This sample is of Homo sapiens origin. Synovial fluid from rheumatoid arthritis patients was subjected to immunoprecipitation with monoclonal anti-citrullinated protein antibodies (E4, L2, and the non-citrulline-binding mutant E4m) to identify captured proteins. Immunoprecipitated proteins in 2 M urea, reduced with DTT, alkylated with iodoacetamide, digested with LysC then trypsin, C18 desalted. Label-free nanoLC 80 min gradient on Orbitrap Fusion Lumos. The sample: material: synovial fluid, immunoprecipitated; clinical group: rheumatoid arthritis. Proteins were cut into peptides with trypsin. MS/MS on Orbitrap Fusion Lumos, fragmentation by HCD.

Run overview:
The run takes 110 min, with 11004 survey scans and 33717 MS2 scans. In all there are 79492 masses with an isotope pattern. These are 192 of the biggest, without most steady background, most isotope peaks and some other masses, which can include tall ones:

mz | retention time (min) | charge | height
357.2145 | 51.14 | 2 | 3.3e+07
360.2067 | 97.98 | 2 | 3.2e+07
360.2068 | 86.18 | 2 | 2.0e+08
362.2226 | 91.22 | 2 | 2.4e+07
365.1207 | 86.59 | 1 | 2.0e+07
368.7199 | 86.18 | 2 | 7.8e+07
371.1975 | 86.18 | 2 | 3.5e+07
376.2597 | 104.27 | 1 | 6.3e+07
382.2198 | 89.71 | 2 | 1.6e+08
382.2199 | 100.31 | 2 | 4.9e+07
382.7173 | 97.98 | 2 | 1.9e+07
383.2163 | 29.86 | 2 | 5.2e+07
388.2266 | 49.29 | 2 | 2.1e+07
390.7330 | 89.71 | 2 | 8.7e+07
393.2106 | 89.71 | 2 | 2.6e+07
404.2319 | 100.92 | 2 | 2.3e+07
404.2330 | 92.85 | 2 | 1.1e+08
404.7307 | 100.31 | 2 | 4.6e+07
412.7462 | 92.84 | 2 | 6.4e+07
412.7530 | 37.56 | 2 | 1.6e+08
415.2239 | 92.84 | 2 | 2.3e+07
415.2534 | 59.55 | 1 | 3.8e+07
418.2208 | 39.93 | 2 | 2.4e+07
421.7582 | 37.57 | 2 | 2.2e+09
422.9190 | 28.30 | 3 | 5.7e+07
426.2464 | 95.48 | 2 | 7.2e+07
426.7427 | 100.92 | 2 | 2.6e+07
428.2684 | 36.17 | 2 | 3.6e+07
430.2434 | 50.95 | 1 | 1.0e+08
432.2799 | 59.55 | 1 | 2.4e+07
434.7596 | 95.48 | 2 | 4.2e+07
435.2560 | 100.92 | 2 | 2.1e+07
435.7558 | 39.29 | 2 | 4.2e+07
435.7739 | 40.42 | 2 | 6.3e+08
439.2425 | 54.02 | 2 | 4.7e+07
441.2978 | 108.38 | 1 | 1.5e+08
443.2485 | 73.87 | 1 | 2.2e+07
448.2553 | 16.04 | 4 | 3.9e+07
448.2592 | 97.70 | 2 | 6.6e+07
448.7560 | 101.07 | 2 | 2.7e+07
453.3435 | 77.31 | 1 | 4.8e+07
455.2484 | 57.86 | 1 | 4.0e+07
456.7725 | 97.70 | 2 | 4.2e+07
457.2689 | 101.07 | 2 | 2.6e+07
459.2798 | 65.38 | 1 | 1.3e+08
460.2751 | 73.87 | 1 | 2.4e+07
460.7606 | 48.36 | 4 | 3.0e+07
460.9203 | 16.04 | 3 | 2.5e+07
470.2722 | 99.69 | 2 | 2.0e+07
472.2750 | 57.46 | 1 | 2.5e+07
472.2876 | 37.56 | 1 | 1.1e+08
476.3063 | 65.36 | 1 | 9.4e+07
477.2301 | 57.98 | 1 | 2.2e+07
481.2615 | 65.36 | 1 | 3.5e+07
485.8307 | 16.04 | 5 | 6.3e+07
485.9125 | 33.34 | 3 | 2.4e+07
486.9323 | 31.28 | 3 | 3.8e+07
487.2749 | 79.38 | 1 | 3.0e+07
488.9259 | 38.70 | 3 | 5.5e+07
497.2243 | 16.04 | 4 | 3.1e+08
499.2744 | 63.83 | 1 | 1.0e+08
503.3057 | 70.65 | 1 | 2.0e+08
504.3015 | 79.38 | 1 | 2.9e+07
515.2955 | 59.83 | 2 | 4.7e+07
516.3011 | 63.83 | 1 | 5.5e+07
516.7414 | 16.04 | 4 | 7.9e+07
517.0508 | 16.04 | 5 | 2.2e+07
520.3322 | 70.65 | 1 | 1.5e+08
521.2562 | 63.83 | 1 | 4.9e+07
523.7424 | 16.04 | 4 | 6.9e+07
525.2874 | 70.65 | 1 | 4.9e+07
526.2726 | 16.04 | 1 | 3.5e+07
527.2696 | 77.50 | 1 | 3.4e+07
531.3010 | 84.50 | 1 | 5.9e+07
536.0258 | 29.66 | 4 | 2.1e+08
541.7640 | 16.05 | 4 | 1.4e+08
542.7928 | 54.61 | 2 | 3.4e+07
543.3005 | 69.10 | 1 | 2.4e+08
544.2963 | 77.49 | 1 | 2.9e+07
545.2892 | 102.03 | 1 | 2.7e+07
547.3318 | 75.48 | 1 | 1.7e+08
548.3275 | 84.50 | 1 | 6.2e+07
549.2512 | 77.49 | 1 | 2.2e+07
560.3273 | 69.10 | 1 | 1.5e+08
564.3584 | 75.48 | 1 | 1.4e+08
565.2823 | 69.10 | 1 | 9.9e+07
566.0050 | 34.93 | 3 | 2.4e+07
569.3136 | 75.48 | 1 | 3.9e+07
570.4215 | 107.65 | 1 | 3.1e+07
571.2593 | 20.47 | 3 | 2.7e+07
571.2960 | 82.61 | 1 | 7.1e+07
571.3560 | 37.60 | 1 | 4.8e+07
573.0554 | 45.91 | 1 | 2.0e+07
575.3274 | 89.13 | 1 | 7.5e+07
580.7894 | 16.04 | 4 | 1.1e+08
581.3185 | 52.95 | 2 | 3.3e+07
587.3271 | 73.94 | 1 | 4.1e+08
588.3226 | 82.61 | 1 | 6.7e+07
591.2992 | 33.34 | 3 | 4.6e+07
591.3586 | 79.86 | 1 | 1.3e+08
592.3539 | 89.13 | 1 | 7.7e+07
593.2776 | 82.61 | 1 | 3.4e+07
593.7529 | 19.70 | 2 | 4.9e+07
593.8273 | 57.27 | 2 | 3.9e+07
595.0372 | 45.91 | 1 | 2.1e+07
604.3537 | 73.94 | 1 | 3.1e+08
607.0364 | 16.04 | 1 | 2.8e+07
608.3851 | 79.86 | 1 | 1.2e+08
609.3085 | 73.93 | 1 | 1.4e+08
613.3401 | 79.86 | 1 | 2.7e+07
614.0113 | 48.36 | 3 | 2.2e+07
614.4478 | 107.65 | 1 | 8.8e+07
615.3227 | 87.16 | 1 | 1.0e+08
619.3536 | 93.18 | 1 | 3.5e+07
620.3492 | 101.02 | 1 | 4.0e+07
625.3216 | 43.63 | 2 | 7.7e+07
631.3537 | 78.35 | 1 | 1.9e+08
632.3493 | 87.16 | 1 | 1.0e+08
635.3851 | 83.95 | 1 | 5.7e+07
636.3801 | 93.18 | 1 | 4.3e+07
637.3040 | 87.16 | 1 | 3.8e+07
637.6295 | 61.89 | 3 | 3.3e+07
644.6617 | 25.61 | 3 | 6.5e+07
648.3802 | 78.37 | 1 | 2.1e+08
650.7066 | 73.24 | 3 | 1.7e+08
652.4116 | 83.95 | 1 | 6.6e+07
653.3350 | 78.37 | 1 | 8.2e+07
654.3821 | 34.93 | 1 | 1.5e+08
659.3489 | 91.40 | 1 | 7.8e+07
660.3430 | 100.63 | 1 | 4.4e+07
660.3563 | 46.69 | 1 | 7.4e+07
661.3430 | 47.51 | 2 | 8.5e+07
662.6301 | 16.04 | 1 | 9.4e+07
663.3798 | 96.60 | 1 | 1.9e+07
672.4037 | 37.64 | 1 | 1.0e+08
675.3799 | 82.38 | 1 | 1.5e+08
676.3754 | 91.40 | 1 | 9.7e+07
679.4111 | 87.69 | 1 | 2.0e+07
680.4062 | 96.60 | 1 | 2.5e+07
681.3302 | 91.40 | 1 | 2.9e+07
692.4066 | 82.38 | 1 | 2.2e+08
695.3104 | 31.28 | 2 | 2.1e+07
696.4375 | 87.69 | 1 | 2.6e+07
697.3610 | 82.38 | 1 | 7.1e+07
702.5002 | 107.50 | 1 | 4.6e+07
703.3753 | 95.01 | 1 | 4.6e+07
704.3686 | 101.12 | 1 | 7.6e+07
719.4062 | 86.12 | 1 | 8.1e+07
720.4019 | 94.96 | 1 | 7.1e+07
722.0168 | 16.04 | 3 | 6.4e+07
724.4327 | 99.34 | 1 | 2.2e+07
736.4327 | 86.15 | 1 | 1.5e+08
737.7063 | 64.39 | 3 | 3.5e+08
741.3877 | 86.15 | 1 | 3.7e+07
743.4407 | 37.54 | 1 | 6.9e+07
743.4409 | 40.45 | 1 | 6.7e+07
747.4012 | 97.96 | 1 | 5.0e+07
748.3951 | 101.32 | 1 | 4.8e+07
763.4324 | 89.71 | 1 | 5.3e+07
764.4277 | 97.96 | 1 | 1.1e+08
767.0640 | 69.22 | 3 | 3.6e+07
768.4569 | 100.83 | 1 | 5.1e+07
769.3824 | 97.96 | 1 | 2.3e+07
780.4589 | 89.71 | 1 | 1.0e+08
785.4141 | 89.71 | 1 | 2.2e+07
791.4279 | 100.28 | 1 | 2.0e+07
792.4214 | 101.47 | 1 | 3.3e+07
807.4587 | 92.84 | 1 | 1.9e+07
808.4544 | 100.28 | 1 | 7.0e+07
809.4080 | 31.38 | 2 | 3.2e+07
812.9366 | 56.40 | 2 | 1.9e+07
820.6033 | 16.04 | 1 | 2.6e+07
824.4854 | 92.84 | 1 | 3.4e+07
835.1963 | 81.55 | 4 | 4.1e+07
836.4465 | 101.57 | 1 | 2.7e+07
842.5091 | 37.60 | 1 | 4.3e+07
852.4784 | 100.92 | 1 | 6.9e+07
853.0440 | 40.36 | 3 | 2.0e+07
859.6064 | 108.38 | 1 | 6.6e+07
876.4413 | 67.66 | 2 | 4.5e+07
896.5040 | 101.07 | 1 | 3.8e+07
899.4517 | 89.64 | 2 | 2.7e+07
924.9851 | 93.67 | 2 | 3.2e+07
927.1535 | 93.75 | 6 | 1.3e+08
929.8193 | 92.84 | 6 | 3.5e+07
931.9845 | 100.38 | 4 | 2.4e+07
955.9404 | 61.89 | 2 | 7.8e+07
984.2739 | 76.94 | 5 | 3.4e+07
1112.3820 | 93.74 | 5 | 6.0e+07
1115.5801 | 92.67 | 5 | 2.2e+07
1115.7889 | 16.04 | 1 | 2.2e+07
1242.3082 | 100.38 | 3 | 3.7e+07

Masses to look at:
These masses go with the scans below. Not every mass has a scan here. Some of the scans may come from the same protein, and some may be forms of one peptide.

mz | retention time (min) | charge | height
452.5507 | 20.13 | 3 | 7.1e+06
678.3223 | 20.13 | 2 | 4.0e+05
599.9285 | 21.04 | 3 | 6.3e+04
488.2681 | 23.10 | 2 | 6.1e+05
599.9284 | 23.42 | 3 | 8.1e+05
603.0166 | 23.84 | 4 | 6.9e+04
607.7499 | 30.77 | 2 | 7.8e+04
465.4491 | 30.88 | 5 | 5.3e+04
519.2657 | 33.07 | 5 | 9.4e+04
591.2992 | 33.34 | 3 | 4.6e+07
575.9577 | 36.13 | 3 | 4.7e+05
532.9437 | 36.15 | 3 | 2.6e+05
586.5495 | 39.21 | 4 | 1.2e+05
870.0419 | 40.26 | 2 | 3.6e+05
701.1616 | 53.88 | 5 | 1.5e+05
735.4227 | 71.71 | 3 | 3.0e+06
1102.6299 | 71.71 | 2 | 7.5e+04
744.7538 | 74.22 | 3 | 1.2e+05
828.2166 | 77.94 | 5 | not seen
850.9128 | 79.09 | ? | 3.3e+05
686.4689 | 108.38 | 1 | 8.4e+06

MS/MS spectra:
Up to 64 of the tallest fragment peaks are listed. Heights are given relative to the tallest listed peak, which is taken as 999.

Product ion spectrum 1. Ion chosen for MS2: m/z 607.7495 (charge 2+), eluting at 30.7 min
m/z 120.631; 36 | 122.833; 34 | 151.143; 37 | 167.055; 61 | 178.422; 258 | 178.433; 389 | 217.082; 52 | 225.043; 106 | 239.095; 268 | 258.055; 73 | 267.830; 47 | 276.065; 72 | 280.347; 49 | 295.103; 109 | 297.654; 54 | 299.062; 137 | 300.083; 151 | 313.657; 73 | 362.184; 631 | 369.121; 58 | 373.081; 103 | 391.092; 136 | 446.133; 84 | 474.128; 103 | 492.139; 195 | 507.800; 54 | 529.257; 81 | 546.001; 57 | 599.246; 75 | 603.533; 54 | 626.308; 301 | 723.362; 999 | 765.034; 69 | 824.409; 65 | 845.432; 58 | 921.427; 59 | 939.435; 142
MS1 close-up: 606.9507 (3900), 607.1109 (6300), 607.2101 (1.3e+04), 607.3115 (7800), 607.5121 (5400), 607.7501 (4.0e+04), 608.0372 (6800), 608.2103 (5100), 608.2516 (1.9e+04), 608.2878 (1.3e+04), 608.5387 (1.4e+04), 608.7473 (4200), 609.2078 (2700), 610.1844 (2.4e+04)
Best candidate: (+27.99)-SC(+57.02)DTPPPC(+57.02)PR - 50%; or S(+27.99)C(+57.02)DTPPPC(+57.02)PR - 40%
Localization is not certain.
Fragment ions (first sequence):
m/z 120.631; 36 <?> | 122.833; 34 <?> | 151.143; 37 <?> | 167.055; 61 <?> | 178.422; 258 <?> | 178.433; 389 <?> | 217.082; 52 <int. DT> | 225.043; 106 <?> | 239.095; 268 <?> | 258.055; 73 <b2-H2O> | 267.830; 47 <?> | 276.065; 72 <b2> | 280.347; 49 <?> | 295.103; 109 <?> | 297.654; 54 <?> | 299.062; 137 <?> | 300.083; 151 <?> | 313.657; 73 <y5++> | 362.184; 631 <y6++> | 369.121; 58 <?> | 373.081; 103 <b3-H2O> | 391.092; 136 <b3> | 446.133; 84 <?> | 474.128; 103 <b4-H2O> | 492.139; 195 <b4> | 507.800; 54 <?> | 529.257; 81 <y4> | 546.001; 57 <?> | 599.246; 75 <?> | 603.533; 54 <?> | 626.308; 301 <y5> | 723.362; 999 <y6> | 765.034; 69 <?> | 824.409; 65 <y7> | 845.432; 58 <?> | 921.427; 59 <y8-H2O> | 939.435; 142 <y8>

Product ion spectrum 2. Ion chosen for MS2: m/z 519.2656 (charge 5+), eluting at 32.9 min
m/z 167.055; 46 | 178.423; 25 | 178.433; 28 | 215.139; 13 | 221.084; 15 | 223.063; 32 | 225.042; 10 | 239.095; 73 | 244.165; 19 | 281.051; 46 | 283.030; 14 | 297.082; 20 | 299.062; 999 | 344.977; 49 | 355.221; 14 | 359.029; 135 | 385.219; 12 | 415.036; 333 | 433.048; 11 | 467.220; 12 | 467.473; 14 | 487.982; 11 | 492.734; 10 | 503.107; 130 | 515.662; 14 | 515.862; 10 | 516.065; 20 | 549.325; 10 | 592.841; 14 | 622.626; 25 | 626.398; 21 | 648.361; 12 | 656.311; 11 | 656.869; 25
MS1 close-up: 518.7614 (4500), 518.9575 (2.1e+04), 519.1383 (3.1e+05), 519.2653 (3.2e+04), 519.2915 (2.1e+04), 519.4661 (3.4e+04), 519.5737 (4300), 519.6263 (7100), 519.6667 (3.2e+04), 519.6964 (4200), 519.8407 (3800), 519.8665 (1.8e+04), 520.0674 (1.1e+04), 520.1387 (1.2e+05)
Best candidate: RVELKTPLGDTTHTC(+57.02)PRC(+57.02)PEPK - 60%; or other - 40%
Fragment ions:
m/z 167.055; 46 <?> | 178.423; 25 <?> | 178.433; 28 <?> | 215.139; 13 <?> | 221.084; 15 <?> | 223.063; 32 <?> | 225.042; 10 <?> | 239.095; 73 <?> | 244.165; 19 <y2> | 281.051; 46 <?> | 283.030; 14 <?> | 297.082; 20 <?> | 299.062; 999 <?> | 344.977; 49 <?> | 355.221; 14 <b6-H2O++> | 359.029; 135 <?> | 385.219; 12 <b3> | 415.036; 333 <?> | 433.048; 11 <?> | 467.220; 12 <?> | 467.473; 14 <?> | 487.982; 11 <?> | 492.734; 10 <?> | 503.107; 130 <?> | 515.662; 14 <precursor-H2O^5> | 515.862; 10 <precursor-NH3^5> | 516.065; 20 <precursor-NH3^5 13C> | 549.325; 10 <?> | 592.841; 14 <?> | 622.626; 25 <y16+++> | 626.398; 21 <b5> | 648.361; 12 <?> | 656.311; 11 <y17+++> | 656.869; 25 <?>

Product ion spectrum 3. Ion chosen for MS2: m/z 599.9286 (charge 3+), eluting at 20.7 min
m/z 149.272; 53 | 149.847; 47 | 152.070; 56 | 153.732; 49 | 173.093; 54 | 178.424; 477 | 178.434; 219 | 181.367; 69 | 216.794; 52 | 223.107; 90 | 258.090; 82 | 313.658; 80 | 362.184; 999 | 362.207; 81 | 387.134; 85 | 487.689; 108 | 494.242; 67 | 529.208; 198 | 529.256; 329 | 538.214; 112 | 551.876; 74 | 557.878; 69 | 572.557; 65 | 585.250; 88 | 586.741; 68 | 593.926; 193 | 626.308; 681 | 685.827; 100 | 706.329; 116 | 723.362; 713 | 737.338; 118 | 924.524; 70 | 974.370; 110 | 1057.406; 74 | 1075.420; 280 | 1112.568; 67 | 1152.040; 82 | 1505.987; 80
Best candidate: C(+57.02)PEPKSC(+57.02)DTPPPC(+57.02)PR - 90%
Fragment ions:
m/z 149.272; 53 <?> | 149.847; 47 <?> | 152.070; 56 <?> | 153.732; 49 <?> | 173.093; 54 <?> | 178.424; 477 <?> | 178.434; 219 <?> | 181.367; 69 <?> | 216.794; 52 <?> | 223.107; 90 <?> | 258.090; 82 <b2> | 313.658; 80 <y5++> | 362.184; 999 <y6++> | 362.207; 81 <?> | 387.134; 85 <b3> | 487.689; 108 <b8++> | 494.242; 67 <?> | 529.208; 198 <b9-H2O++> | 529.256; 329 <y4> | 538.214; 112 <b9++> | 551.876; 74 <?> | 557.878; 69 <?> | 572.557; 65 <?> | 585.250; 88 <?> | 586.741; 68 <b10++> | 593.926; 193 <precursor-H2O+++> | 626.308; 681 <y5> | 685.827; 100 <?> | 706.329; 116 <y12++> | 723.362; 713 <y6> | 737.338; 118 <?> | 924.524; 70 <?> | 974.370; 110 <b8> | 1057.406; 74 <b9-H2O> | 1075.420; 280 <b9> | 1112.568; 67 <?> | 1152.040; 82 <?> | 1505.987; 80 <?>

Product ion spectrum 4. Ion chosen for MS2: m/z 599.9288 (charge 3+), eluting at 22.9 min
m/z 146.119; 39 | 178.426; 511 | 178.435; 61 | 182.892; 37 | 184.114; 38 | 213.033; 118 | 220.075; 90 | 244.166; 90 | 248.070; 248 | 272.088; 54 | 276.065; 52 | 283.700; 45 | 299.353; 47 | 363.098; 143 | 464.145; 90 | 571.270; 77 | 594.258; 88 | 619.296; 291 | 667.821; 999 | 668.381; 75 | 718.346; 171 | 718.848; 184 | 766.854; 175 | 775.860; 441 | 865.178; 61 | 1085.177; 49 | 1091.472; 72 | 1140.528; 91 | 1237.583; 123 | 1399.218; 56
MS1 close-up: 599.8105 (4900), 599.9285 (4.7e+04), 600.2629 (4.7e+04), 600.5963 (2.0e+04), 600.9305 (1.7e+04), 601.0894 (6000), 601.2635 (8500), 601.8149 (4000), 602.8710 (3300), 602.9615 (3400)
Best candidate: SC(+57.02)DTPPPC(+57.02)PRC(+57.02)PEPK - 90%
Fragment ions:
m/z 146.119; 39 <?> | 178.426; 511 <?> | 178.435; 61 <?> | 182.892; 37 <?> | 184.114; 38 <?> | 213.033; 118 <?> | 220.075; 90 <a2> | 244.166; 90 <y2> | 248.070; 248 <b2> | 272.088; 54 <?> | 276.065; 52 <int. C(+57.02)D> | 283.700; 45 <?> | 299.353; 47 <?> | 363.098; 143 <b3> | 464.145; 90 <b4> | 571.270; 77 <?> | 594.258; 88 <precursor-NH3+++> | 619.296; 291 <y10++> | 667.821; 999 <y11++> | 668.381; 75 <?> | 718.346; 171 <y12++> | 718.848; 184 <y12++ 13C> | 766.854; 175 <y13-H2O++> | 775.860; 441 <y13++> | 865.178; 61 <?> | 1085.177; 49 <?> | 1091.472; 72 <?> | 1140.528; 91 <y9> | 1237.583; 123 <y10> | 1399.218; 56 <?>

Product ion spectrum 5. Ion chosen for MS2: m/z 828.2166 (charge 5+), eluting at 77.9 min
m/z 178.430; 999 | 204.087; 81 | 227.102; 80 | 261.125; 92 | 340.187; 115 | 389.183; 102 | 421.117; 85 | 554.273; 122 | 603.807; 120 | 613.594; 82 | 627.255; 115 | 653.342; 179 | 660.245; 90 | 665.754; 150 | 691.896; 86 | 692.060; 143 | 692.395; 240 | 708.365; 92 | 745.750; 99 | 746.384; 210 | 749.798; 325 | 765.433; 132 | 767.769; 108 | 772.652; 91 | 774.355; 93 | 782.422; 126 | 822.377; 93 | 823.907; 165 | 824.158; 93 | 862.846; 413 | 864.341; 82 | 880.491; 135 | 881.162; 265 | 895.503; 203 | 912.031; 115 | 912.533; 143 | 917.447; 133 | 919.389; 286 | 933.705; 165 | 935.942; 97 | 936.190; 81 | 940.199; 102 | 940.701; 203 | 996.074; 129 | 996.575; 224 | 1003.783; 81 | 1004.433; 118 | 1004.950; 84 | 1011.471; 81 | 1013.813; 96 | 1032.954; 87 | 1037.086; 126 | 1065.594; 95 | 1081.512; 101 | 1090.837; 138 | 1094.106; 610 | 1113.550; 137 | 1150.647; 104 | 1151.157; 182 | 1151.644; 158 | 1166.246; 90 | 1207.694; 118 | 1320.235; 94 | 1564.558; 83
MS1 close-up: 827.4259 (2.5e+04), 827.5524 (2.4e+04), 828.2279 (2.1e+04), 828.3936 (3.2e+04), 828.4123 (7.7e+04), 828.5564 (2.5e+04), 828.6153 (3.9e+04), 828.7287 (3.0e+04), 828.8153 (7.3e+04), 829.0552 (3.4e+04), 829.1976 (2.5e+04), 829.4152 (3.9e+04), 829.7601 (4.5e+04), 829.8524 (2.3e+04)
Best candidate: SC(+57.02)DTPPPC(+57.02)PRC(+57.02)PAPELLGGPSVFLFPPKPKDTLMISR selected as M+2 - 60%; or other - 40%
Fragment ions:
m/z 178.430; 999 <?> | 204.087; 81 <?> | 227.102; 80 <?> | 261.125; 92 <?> | 340.187; 115 <?> | 389.183; 102 <?> | 421.117; 85 <?> | 554.273; 122 <?> | 603.807; 120 <?> | 613.594; 82 <?> | 627.255; 115 <?> | 653.342; 179 <?> | 660.245; 90 <?> | 665.754; 150 <?> | 691.896; 86 <y12++> | 692.060; 143 <?> | 692.395; 240 <y12++ 13C> | 708.365; 92 <?> | 745.750; 99 <?> | 746.384; 210 <?> | 749.798; 325 <?> | 765.433; 132 <y13++> | 767.769; 108 <?> | 772.652; 91 <?> | 774.355; 93 <?> | 782.422; 126 <?> | 822.377; 93 <?> | 823.907; 165 <?> | 824.158; 93 <?> | 862.846; 413 <?> | 864.341; 82 <?> | 880.491; 135 <y24+++> | 881.162; 265 <?> | 895.503; 203 <y15++> | 912.031; 115 <?> | 912.533; 143 <?> | 917.447; 133 <?> | 919.389; 286 <?> | 933.705; 165 <?> | 935.942; 97 <?> | 936.190; 81 <?> | 940.199; 102 <?> | 940.701; 203 <?> | 996.074; 129 <?> | 996.575; 224 <?> | 1003.783; 81 <?> | 1004.433; 118 <?> | 1004.950; 84 <?> | 1011.471; 81 <?> | 1013.813; 96 <?> | 1032.954; 87 <?> | 1037.086; 126 <y18++> | 1065.594; 95 <y19++> | 1081.512; 101 <?> | 1090.837; 138 <?> | 1094.106; 610 <y20++> | 1113.550; 137 <?> | 1150.647; 104 <y21++> | 1151.157; 182 <y21++ 13C> | 1151.644; 158 <?> | 1166.246; 90 <?> | 1207.694; 118 <?> | 1320.235; 94 <y24++> | 1564.558; 83 <?>

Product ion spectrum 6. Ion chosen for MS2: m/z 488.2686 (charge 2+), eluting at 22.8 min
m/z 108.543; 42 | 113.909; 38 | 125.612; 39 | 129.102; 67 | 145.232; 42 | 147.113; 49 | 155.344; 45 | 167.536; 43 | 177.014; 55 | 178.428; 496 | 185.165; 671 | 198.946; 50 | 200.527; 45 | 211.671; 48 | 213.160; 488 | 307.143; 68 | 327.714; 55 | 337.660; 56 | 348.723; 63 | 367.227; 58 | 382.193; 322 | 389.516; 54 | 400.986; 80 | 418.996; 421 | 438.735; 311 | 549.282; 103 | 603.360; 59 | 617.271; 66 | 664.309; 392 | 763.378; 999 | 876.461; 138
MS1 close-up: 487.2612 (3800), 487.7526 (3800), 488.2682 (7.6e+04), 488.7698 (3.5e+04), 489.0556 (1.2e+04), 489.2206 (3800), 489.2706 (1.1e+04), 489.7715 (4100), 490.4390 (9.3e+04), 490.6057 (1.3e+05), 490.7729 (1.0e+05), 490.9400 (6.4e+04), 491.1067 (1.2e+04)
Best candidate: VLVDNKC(+57.02)K - 99%
Fragment ions:
m/z 108.543; 42 <?> | 113.909; 38 <?> | 125.612; 39 <?> | 129.102; 67 <y1-H2O> | 145.232; 42 <?> | 147.113; 49 <y1> | 155.344; 45 <?> | 167.536; 43 <?> | 177.014; 55 <?> | 178.428; 496 <?> | 185.165; 671 <a2> | 198.946; 50 <?> | 200.527; 45 <?> | 211.671; 48 <?> | 213.160; 488 <b2> | 307.143; 68 <y2> | 327.714; 55 <?> | 337.660; 56 <?> | 348.723; 63 <?> | 367.227; 58 <?> | 382.193; 322 <y6++> | 389.516; 54 <?> | 400.986; 80 <?> | 418.996; 421 <?> | 438.735; 311 <y7++> | 549.282; 103 <y4> | 603.360; 59 <?> | 617.271; 66 <?> | 664.309; 392 <y5> | 763.378; 999 <y6> | 876.461; 138 <y7>

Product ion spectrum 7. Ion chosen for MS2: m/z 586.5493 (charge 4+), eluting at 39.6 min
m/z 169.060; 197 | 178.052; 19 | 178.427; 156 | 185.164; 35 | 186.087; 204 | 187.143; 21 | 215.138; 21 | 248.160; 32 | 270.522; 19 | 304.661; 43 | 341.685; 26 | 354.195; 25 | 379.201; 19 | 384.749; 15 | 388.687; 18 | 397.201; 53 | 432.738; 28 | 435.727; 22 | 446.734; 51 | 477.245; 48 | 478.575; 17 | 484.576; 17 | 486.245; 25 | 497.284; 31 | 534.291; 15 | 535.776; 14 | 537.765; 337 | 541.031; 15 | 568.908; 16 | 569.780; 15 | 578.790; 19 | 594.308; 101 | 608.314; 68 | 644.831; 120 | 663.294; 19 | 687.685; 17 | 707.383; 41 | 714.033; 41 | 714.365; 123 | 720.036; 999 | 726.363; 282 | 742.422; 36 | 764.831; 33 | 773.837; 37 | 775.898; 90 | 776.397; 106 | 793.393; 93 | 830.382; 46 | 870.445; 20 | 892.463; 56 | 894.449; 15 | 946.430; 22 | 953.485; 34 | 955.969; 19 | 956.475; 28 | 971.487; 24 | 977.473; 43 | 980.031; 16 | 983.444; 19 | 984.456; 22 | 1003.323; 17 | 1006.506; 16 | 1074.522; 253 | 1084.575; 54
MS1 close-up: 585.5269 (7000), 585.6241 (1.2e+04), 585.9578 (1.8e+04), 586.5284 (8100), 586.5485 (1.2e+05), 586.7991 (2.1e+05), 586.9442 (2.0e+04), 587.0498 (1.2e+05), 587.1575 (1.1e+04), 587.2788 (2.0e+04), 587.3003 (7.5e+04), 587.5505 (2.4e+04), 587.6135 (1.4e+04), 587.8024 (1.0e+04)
Best candidate: GQPREPQVYTLPPSREEMTK - 99%
Fragment ions:
m/z 169.060; 197 <b2-NH3> | 178.052; 19 <?> | 178.427; 156 <?> | 185.164; 35 <?> | 186.087; 204 <b2> | 187.143; 21 <int. TL-CO> | 215.138; 21 <int. TL> | 248.160; 32 <y2> | 270.522; 19 <?> | 304.661; 43 <?> | 341.685; 26 <?> | 354.195; 25 <?> | 379.201; 19 <y3> | 384.749; 15 <?> | 388.687; 18 <b7-NH3++> | 397.201; 53 <b7++> | 432.738; 28 <?> | 435.727; 22 <?> | 446.734; 51 <b8++> | 477.245; 48 <?> | 478.575; 17 <?> | 484.576; 17 <y12+++> | 486.245; 25 <?> | 497.284; 31 <?> | 534.291; 15 <?> | 535.776; 14 <?> | 537.765; 337 <y9++> | 541.031; 15 <?> | 568.908; 16 <?> | 569.780; 15 <b10-H2O++> | 578.790; 19 <b10++> | 594.308; 101 <y10++> | 608.314; 68 <int. PREPQ> | 644.831; 120 <y11++> | 663.294; 19 <?> | 687.685; 17 <y17+++> | 707.383; 41 <int. PREPQV> | 714.033; 41 <?> | 714.365; 123 <?> | 720.036; 999 <y18+++> | 726.363; 282 <y12++> | 742.422; 36 <?> | 764.831; 33 <?> | 773.837; 37 <?> | 775.898; 90 <b14++> | 776.397; 106 <b14++ 13C> | 793.393; 93 <b7> | 830.382; 46 <?> | 870.445; 20 <?> | 892.463; 56 <b8> | 894.449; 15 <?> | 946.430; 22 <?> | 953.485; 34 <?> | 955.969; 19 <?> | 956.475; 28 <?> | 971.487; 24 <?> | 977.473; 43 <y8> | 980.031; 16 <?> | 983.444; 19 <?> | 984.456; 22 <?> | 1003.323; 17 <?> | 1006.506; 16 <?> | 1074.522; 253 <y9> | 1084.575; 54 <?>

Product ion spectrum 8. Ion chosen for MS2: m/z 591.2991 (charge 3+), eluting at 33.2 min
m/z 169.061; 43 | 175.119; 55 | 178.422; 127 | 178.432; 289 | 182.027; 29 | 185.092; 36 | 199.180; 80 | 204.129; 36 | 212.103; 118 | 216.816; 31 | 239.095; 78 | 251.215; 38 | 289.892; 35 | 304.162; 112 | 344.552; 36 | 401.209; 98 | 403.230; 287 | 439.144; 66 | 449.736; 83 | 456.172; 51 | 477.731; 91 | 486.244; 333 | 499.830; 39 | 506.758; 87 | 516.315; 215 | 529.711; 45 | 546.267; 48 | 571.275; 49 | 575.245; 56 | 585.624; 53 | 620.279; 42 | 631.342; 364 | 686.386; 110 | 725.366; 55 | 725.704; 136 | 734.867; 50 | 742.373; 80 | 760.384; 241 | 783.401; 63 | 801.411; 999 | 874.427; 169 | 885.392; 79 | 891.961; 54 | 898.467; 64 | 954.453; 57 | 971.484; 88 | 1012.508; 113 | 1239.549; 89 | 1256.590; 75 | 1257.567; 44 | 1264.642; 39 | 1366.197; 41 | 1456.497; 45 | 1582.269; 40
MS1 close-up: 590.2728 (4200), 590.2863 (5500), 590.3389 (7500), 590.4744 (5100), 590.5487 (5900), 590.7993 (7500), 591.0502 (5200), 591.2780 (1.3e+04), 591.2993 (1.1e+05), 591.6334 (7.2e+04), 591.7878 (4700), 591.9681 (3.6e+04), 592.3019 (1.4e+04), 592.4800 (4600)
Best candidate: IIRSSEDPNEDIVER - 99%
Fragment ions:
m/z 169.061; 43 <?> | 175.119; 55 <y1> | 178.422; 127 <?> | 178.432; 289 <?> | 182.027; 29 <?> | 185.092; 36 <?> | 199.180; 80 <a2> | 204.129; 36 <?> | 212.103; 118 <int. PN> | 216.816; 31 <?> | 239.095; 78 <?> | 251.215; 38 <?> | 289.892; 35 <?> | 304.162; 112 <y2> | 344.552; 36 <?> | 401.209; 98 <b7++> | 403.230; 287 <y3> | 439.144; 66 <?> | 449.736; 83 <b8++> | 456.172; 51 <int. EDPN> | 477.731; 91 <y8-NH3++> | 486.244; 333 <y8++> | 499.830; 39 <?> | 506.758; 87 <b9++> | 516.315; 215 <y4> | 529.711; 45 <?> | 546.267; 48 <?> | 571.275; 49 <b10++> | 575.245; 56 <?> | 585.624; 53 <precursor-NH3+++> | 620.279; 42 <b11-NH3++> | 631.342; 364 <y5> | 686.386; 110 <b6> | 725.366; 55 <?> | 725.704; 136 <?> | 734.867; 50 <b13++> | 742.373; 80 <y6-H2O> | 760.384; 241 <y6> | 783.401; 63 <b7-H2O> | 801.411; 999 <b7> | 874.427; 169 <y7> | 885.392; 79 <?> | 891.961; 54 <?> | 898.467; 64 <b8> | 954.453; 57 <y8-NH3> | 971.484; 88 <y8> | 1012.508; 113 <b9> | 1239.549; 89 <b11-NH3> | 1256.590; 75 <?> | 1257.567; 44 <?> | 1264.642; 39 <?> | 1366.197; 41 <?> | 1456.497; 45 <?> | 1582.269; 40 <?>

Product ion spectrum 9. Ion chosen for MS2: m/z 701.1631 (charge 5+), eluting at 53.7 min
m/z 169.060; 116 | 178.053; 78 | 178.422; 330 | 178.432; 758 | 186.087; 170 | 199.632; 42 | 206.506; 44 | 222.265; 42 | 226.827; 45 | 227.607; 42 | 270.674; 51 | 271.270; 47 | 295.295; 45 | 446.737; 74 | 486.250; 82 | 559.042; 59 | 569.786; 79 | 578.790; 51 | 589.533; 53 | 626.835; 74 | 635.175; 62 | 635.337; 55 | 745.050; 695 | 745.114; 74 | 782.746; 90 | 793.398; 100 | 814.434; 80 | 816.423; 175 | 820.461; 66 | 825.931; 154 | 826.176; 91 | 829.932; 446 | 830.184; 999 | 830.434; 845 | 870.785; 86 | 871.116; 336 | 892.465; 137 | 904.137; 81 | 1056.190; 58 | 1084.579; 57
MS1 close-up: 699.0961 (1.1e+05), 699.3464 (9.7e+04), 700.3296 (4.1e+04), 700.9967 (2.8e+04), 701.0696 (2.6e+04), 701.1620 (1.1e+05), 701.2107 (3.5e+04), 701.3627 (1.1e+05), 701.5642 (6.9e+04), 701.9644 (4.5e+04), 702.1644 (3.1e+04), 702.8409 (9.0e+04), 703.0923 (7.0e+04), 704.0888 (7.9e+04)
Relative to scan 7, the neutral mass is about 1158.61 Da heavier. Shared peaks include that scan's b2, b7, b8, b8++ and b10++. Shifted by that mass, divided by the ion's charge: that scan's y12+++ to 870.785 (y22+++ here).
Best candidate: GQPREPQVYTLPPSREEM(+15.99)TKNQVSLTC(+57.02)LVK - 60%; or other - 40%
Fragment ions:
m/z 169.060; 116 <b2-NH3> | 178.053; 78 <?> | 178.422; 330 <?> | 178.432; 758 <?> | 186.087; 170 <b2> | 199.632; 42 <?> | 206.506; 44 <?> | 222.265; 42 <?> | 226.827; 45 <?> | 227.607; 42 <?> | 270.674; 51 <?> | 271.270; 47 <?> | 295.295; 45 <?> | 446.737; 74 <b8++> | 486.250; 82 <?> | 559.042; 59 <?> | 569.786; 79 <b10-H2O++> | 578.790; 51 <b10++> | 589.533; 53 <?> | 626.835; 74 <?> | 635.175; 62 <?> | 635.337; 55 <b11++> | 745.050; 695 <y19+++> | 745.114; 74 <?> | 782.746; 90 <y20+++> | 793.398; 100 <b7> | 814.434; 80 <?> | 816.423; 175 <y21+++> | 820.461; 66 <y7> | 825.931; 154 <?> | 826.176; 91 <?> | 829.932; 446 <?> | 830.184; 999 <?> | 830.434; 845 <?> | 870.785; 86 <y22+++> | 871.116; 336 <?> | 892.465; 137 <b8> | 904.137; 81 <?> | 1056.190; 58 <?> | 1084.579; 57 <?>

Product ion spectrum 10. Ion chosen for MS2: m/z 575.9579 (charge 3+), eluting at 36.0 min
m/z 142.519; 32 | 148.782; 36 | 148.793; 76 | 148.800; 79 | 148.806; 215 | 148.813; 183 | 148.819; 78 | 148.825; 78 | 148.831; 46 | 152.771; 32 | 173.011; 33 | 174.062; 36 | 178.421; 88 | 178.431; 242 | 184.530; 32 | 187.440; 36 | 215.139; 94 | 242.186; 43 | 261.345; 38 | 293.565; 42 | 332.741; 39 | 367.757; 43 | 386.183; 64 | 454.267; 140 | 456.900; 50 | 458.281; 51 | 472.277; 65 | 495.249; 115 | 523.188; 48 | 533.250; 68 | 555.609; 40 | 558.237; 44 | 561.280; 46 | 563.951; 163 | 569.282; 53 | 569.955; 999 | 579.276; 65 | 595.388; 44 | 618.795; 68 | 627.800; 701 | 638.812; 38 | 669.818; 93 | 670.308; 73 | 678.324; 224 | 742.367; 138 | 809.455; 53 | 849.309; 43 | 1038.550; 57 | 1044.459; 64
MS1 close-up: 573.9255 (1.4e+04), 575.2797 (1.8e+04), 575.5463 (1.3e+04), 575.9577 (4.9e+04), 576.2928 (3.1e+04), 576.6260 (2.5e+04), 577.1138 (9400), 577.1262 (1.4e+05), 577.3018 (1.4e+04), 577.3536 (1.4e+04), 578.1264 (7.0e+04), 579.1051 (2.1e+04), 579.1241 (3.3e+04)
Best candidate: ELKTPLGDTTHTC(+57.02)PR - 99%
Fragment ions:
m/z 142.519; 32 <?> | 148.782; 36 <?> | 148.793; 76 <?> | 148.800; 79 <?> | 148.806; 215 <?> | 148.813; 183 <?> | 148.819; 78 <?> | 148.825; 78 <?> | 148.831; 46 <?> | 152.771; 32 <?> | 173.011; 33 <?> | 174.062; 36 <?> | 178.421; 88 <?> | 178.431; 242 <?> | 184.530; 32 <?> | 187.440; 36 <?> | 215.139; 94 <a2> | 242.186; 43 <int. LK> | 261.345; 38 <?> | 293.565; 42 <?> | 332.741; 39 <?> | 367.757; 43 <?> | 386.183; 64 <y6++> | 454.267; 140 <b4-H2O> | 456.900; 50 <?> | 458.281; 51 <?> | 472.277; 65 <b4> | 495.249; 115 <y13+++> | 523.188; 48 <?> | 533.250; 68 <y4> | 555.609; 40 <?> | 558.237; 44 <?> | 561.280; 46 <?> | 563.951; 163 <?> | 569.282; 53 <?> | 569.955; 999 <precursor-H2O+++> | 579.276; 65 <y10++> | 595.388; 44 <?> | 618.795; 68 <y11-H2O++> | 627.800; 701 <y11++> | 638.812; 38 <?> | 669.818; 93 <?> | 670.308; 73 <y5> | 678.324; 224 <y12++> | 742.367; 138 <y13++> | 809.455; 53 <?> | 849.309; 43 <?> | 1038.550; 57 <b10-H2O> | 1044.459; 64 <y9>

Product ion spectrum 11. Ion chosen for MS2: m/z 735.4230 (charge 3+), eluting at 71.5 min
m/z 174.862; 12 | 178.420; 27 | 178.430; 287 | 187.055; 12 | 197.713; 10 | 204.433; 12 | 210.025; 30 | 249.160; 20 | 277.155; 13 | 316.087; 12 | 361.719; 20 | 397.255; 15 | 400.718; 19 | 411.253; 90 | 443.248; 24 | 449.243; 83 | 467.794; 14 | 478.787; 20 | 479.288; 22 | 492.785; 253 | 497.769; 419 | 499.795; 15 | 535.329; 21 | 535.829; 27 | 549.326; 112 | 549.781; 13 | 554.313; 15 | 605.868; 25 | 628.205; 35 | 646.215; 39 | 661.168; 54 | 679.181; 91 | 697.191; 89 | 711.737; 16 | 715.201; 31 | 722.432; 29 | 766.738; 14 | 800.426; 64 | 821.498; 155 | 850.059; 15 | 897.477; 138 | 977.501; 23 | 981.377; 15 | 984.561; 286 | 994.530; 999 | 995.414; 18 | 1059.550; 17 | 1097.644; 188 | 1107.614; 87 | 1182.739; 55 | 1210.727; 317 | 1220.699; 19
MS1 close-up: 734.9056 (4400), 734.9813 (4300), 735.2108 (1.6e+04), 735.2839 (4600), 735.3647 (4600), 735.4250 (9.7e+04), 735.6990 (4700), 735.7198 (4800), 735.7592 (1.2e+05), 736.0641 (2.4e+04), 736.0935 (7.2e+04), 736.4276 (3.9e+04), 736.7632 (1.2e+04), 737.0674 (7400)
Best candidate: GLVRAPQVYILPPPAEQLSR - 90%
Fragment ions:
m/z 174.862; 12 <?> | 178.420; 27 <?> | 178.430; 287 <?> | 187.055; 12 <?> | 197.713; 10 <?> | 204.433; 12 <?> | 210.025; 30 <?> | 249.160; 20 <b5++> | 277.155; 13 <int. YI> | 316.087; 12 <?> | 361.719; 20 <b7++> | 397.255; 15 <?> | 400.718; 19 <y7++> | 411.253; 90 <b8++> | 443.248; 24 <?> | 449.243; 83 <y8++> | 467.794; 14 <?> | 478.787; 20 <?> | 479.288; 22 <?> | 492.785; 253 <b9++> | 497.769; 419 <y9++> | 499.795; 15 <?> | 535.329; 21 <?> | 535.829; 27 <?> | 549.326; 112 <b10++> | 549.781; 13 <?> | 554.313; 15 <y10++> | 605.868; 25 <b11++> | 628.205; 35 <?> | 646.215; 39 <?> | 661.168; 54 <?> | 679.181; 91 <?> | 697.191; 89 <?> | 711.737; 16 <?> | 715.201; 31 <?> | 722.432; 29 <b7> | 766.738; 14 <?> | 800.426; 64 <y7> | 821.498; 155 <b8> | 850.059; 15 <?> | 897.477; 138 <y8> | 977.501; 23 <y9-NH3> | 981.377; 15 <?> | 984.561; 286 <b9> | 994.530; 999 <y9> | 995.414; 18 <?> | 1059.550; 17 <?> | 1097.644; 188 <b10> | 1107.614; 87 <y10> | 1182.739; 55 <a11> | 1210.727; 317 <b11> | 1220.699; 19 <y11>

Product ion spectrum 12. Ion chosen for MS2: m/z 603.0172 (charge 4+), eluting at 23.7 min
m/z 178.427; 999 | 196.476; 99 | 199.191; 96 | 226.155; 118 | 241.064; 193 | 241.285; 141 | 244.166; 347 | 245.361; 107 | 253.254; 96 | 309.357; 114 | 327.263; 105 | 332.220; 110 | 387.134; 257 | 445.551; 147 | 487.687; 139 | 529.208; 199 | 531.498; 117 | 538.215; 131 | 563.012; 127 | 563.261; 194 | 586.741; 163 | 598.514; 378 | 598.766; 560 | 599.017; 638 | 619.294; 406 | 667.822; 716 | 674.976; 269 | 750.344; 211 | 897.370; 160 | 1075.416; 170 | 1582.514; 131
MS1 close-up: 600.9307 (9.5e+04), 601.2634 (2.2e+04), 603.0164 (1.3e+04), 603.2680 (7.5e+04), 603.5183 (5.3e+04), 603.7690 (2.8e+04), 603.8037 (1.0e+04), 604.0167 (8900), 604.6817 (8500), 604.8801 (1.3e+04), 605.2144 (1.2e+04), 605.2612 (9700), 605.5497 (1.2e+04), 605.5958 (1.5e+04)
Relative to scan 4, this peptide measures about 611.28 Da heavier. Recurring here: scan 4's y2, y10++ and y11++. Moved by the same mass: that scan's b4 to 1075.416 (b9 here).
Best candidate: C(+57.02)PEPKSC(+57.02)DTPPPC(+57.02)PRC(+57.02)PEPK - 90%
Fragment ions:
m/z 178.427; 999 <?> | 196.476; 99 <?> | 199.191; 96 <?> | 226.155; 118 <y2-H2O> | 241.064; 193 <?> | 241.285; 141 <?> | 244.166; 347 <y2> | 245.361; 107 <?> | 253.254; 96 <?> | 309.357; 114 <?> | 327.263; 105 <?> | 332.220; 110 <?> | 387.134; 257 <b3> | 445.551; 147 <y11+++> | 487.687; 139 <b8++> | 529.208; 199 <b9-H2O++> | 531.498; 117 <?> | 538.215; 131 <b9++> | 563.012; 127 <y19++++> | 563.261; 194 <y19++++ 13C> | 586.741; 163 <b10++> | 598.514; 378 <precursor-H2O++++> | 598.766; 560 <precursor-NH3++++> | 599.017; 638 <precursor-NH3++++ 13C> | 619.294; 406 <y10++> | 667.822; 716 <y11++> | 674.976; 269 <y17+++> | 750.344; 211 <y19+++> | 897.370; 160 <?> | 1075.416; 170 <b9> | 1582.514; 131 <?>

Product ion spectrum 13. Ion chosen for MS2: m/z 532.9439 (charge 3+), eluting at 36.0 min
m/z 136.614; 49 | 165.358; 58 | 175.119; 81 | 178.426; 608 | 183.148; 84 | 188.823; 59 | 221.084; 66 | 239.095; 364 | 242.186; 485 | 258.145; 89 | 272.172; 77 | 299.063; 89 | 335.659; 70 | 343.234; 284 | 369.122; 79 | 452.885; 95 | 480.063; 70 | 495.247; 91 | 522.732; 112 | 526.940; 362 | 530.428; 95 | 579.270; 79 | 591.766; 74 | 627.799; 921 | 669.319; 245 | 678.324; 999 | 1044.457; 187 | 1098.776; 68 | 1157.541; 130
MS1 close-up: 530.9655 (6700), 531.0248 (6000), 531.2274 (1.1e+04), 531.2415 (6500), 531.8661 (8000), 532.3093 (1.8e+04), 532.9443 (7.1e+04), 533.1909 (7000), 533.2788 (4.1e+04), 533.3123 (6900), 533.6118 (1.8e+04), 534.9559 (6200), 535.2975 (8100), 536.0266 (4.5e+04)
Against scan 10, this peptide measures about 129.04 Da lighter. The two peak together, so the shorter may have broken off the longer in the ion source. The peaks in common include scan 10's y9, y10++, y11++, y12++ and y13+++. Shifted by that mass: that scan's b4 to 343.234 (b3 here).
Best candidate: LKTPLGDTTHTC(+57.02)PR - 99%
Fragment ions:
m/z 136.614; 49 <?> | 165.358; 58 <?> | 175.119; 81 <y1> | 178.426; 608 <?> | 183.148; 84 <?> | 188.823; 59 <?> | 221.084; 66 <?> | 239.095; 364 <?> | 242.186; 485 <b2> | 258.145; 89 <?> | 272.172; 77 <y2> | 299.063; 89 <?> | 335.659; 70 <y5++> | 343.234; 284 <b3> | 369.122; 79 <?> | 452.885; 95 <?> | 480.063; 70 <?> | 495.247; 91 <y13+++> | 522.732; 112 <y9++> | 526.940; 362 <precursor-H2O+++> | 530.428; 95 <?> | 579.270; 79 <y10++> | 591.766; 74 <?> | 627.799; 921 <y11++> | 669.319; 245 <y12-H2O++> | 678.324; 999 <y12++> | 1044.457; 187 <y9> | 1098.776; 68 <?> | 1157.541; 130 <y10>

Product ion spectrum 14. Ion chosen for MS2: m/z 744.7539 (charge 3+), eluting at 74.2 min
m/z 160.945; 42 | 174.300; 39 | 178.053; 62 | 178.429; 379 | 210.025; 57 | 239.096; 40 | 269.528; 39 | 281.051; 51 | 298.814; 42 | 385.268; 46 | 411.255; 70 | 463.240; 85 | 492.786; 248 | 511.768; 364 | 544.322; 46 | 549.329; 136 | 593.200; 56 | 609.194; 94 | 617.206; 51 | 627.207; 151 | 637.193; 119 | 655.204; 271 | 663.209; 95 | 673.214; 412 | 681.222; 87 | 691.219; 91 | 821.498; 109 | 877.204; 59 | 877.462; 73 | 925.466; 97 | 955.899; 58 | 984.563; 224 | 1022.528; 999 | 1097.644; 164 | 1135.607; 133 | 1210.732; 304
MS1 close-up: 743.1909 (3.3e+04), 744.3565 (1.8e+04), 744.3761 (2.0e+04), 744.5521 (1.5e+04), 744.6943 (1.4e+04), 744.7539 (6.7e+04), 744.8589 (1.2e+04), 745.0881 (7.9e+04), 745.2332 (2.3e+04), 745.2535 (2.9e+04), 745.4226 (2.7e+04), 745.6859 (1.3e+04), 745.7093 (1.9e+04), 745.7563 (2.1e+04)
Best candidate: GLVRAPQVYILPPPAEQLS(+27.99)R - 35%; or other - 65%
Fragment ions:
m/z 160.945; 42 <?> | 174.300; 39 <?> | 178.053; 62 <?> | 178.429; 379 <?> | 210.025; 57 <?> | 239.096; 40 <?> | 269.528; 39 <?> | 281.051; 51 <?> | 298.814; 42 <?> | 385.268; 46 <?> | 411.255; 70 <b8++> | 463.240; 85 <y8++> | 492.786; 248 <b9++> | 511.768; 364 <y9++> | 544.322; 46 <?> | 549.329; 136 <b10++> | 593.200; 56 <?> | 609.194; 94 <?> | 617.206; 51 <?> | 627.207; 151 <?> | 637.193; 119 <?> | 655.204; 271 <?> | 663.209; 95 <?> | 673.214; 412 <?> | 681.222; 87 <?> | 691.219; 91 <?> | 821.498; 109 <b8> | 877.204; 59 <?> | 877.462; 73 <?> | 925.466; 97 <y8> | 955.899; 58 <?> | 984.563; 224 <b9> | 1022.528; 999 <y9> | 1097.644; 164 <b10> | 1135.607; 133 <y10> | 1210.732; 304 <b11>

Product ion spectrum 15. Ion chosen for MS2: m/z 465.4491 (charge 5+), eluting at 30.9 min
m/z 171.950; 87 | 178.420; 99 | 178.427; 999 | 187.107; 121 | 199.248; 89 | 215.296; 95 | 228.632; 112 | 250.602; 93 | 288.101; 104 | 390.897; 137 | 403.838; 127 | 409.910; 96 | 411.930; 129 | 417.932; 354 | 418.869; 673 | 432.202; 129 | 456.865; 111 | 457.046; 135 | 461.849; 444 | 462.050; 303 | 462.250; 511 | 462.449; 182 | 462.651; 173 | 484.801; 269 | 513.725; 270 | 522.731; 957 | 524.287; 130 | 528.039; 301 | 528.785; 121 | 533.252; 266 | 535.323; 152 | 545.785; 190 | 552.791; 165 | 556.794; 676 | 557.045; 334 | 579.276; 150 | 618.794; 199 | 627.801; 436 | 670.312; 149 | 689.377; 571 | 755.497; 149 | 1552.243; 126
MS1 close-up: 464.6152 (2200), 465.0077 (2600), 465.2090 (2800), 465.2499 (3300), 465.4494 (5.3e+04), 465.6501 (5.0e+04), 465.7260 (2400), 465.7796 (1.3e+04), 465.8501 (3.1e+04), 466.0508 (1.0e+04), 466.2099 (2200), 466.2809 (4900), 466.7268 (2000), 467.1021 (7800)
Against scan 10, this peptide measures about 597.36 Da heavier. The peaks in common include that scan's y4, y5, y10++ and y11++.
Best candidate: VDKRVELKTPLGDTTHTC(+57.02)PR - 90%
Fragment ions:
m/z 171.950; 87 <?> | 178.420; 99 <?> | 178.427; 999 <?> | 187.107; 121 <a2> | 199.248; 89 <?> | 215.296; 95 <?> | 228.632; 112 <?> | 250.602; 93 <?> | 288.101; 104 <?> | 390.897; 137 <?> | 403.838; 127 <?> | 409.910; 96 <?> | 411.930; 129 <?> | 417.932; 354 <?> | 418.869; 673 <y11+++> | 432.202; 129 <y3> | 456.865; 111 <?> | 457.046; 135 <?> | 461.849; 444 <precursor-H2O^5> | 462.050; 303 <precursor-NH3^5> | 462.250; 511 <precursor-NH3^5 13C> | 462.449; 182 <precursor-NH3^5 13C2> | 462.651; 173 <precursor-NH3^5 13C3> | 484.801; 269 <b8++> | 513.725; 270 <y9-H2O++> | 522.731; 957 <y9++> | 524.287; 130 <?> | 528.039; 301 <?> | 528.785; 121 <?> | 533.252; 266 <y4> | 535.323; 152 <b9++> | 545.785; 190 <?> | 552.791; 165 <?> | 556.794; 676 <?> | 557.045; 334 <?> | 579.276; 150 <y10++> | 618.794; 199 <y11-H2O++> | 627.801; 436 <y11++> | 670.312; 149 <y5> | 689.377; 571 <?> | 755.497; 149 <?> | 1552.243; 126 <?>

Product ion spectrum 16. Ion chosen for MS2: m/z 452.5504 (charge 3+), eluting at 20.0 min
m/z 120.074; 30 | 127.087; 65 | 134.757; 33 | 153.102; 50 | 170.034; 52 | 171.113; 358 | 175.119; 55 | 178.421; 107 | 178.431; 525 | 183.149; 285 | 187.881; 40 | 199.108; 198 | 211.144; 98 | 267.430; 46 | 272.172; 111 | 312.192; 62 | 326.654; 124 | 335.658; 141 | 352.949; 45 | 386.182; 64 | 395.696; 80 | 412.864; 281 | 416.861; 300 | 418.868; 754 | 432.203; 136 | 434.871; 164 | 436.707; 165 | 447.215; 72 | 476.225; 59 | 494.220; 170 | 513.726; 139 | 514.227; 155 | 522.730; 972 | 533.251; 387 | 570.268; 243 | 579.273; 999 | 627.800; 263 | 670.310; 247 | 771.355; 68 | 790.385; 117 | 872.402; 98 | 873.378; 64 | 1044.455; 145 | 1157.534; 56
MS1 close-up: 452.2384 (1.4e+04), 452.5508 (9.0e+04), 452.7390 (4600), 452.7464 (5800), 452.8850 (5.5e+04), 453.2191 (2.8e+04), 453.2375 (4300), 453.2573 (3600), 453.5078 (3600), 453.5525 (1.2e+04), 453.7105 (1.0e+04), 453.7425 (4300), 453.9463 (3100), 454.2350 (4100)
Against scan 13, the neutral mass is about 241.18 Da lighter. Recurring here: scan 13's y1, y2, y5++, y9, y9++, y10, y10++ and y11++.
Best candidate: TPLGDTTHTC(+57.02)PR - 99%
Fragment ions:
m/z 120.074; 30 <?> | 127.087; 65 <?> | 134.757; 33 <?> | 153.102; 50 <?> | 170.034; 52 <?> | 171.113; 358 <a2> | 175.119; 55 <y1> | 178.421; 107 <?> | 178.431; 525 <?> | 183.149; 285 <int. PL-CO> | 187.881; 40 <?> | 199.108; 198 <b2> | 211.144; 98 <int. PL> | 267.430; 46 <?> | 272.172; 111 <y2> | 312.192; 62 <b3> | 326.654; 124 <y5-H2O++> | 335.658; 141 <y5++> | 352.949; 45 <?> | 386.182; 64 <y6++> | 395.696; 80 <?> | 412.864; 281 <?> | 416.861; 300 <?> | 418.868; 754 <y11+++> | 432.203; 136 <y3> | 434.871; 164 <?> | 436.707; 165 <y7++> | 447.215; 72 <?> | 476.225; 59 <?> | 494.220; 170 <y8++> | 513.726; 139 <y9-H2O++> | 514.227; 155 <y9-H2O++ 13C> | 522.730; 972 <y9++> | 533.251; 387 <y4> | 570.268; 243 <y10-H2O++> | 579.273; 999 <y10++> | 627.800; 263 <y11++> | 670.310; 247 <y5> | 771.355; 68 <y6> | 790.385; 117 <?> | 872.402; 98 <y7> | 873.378; 64 <?> | 1044.455; 145 <y9> | 1157.534; 56 <y10>

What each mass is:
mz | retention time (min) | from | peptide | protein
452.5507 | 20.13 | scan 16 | TPLGDTTHTC(+57.02)PR | IGHG3
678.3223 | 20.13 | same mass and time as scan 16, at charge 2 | TPLGDTTHTC(+57.02)PR | IGHG3
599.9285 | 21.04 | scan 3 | C(+57.02)PEPKSC(+57.02)DTPPPC(+57.02)PR | IGHG3
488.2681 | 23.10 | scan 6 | VLVDNKC(+57.02)K | JCHAIN
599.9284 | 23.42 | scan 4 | SC(+57.02)DTPPPC(+57.02)PRC(+57.02)PEPK | IGHG3
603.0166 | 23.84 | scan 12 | C(+57.02)PEPKSC(+57.02)DTPPPC(+57.02)PRC(+57.02)PEPK | IGHG3
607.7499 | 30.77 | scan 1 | (+27.99)-SC(+57.02)DTPPPC(+57.02)PR (site uncertain) | IGHG3
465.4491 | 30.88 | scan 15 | VDKRVELKTPLGDTTHTC(+57.02)PR | IGHG3
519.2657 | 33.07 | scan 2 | RVELKTPLGDTTHTC(+57.02)PRC(+57.02)PEPK (uncertain) | IGHG3, if the peptide is right
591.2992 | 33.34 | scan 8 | IIRSSEDPNEDIVER | JCHAIN
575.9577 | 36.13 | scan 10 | ELKTPLGDTTHTC(+57.02)PR | IGHG3
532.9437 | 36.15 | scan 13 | LKTPLGDTTHTC(+57.02)PR | IGHG3
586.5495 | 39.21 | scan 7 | GQPREPQVYTLPPSREEMTK | IGHG3 (or a close relative)
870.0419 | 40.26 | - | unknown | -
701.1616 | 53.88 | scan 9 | GQPREPQVYTLPPSREEM(+15.99)TKNQVSLTC(+57.02)LVK (uncertain) | IGHG3 (or a close relative), if the peptide is right
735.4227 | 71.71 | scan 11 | GLVRAPQVYILPPPAEQLSR | -
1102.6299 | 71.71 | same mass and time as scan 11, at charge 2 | GLVRAPQVYILPPPAEQLSR | -
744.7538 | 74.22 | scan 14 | GLVRAPQVYILPPPAEQLS(+27.99)R (only a guess) | -
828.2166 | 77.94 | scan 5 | SC(+57.02)DTPPPC(+57.02)PRC(+57.02)PAPELLGGPSVFLFPPKPKDTLMISR selected as M+2 (uncertain) | IGHG3, if the peptide is right
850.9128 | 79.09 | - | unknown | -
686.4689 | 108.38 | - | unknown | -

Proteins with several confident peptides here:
- Scans 1, 3, 4, 7, 10, 12, 13, 15 and 16: 9 peptides of Immunoglobulin heavy constant gamma 3 (IGHG3, P01860). These scans cover residues 94-133 and 271-290 of its 446 residues. 1 of the peptides could also come from a close relative. Scans 2, 5 and 9 may belong here too.
- Scans 6 and 8: 2 peptides of Immunoglobulin J chain (JCHAIN, P01591). These scans cover residues 29-36 and 44-58 of its 159 residues.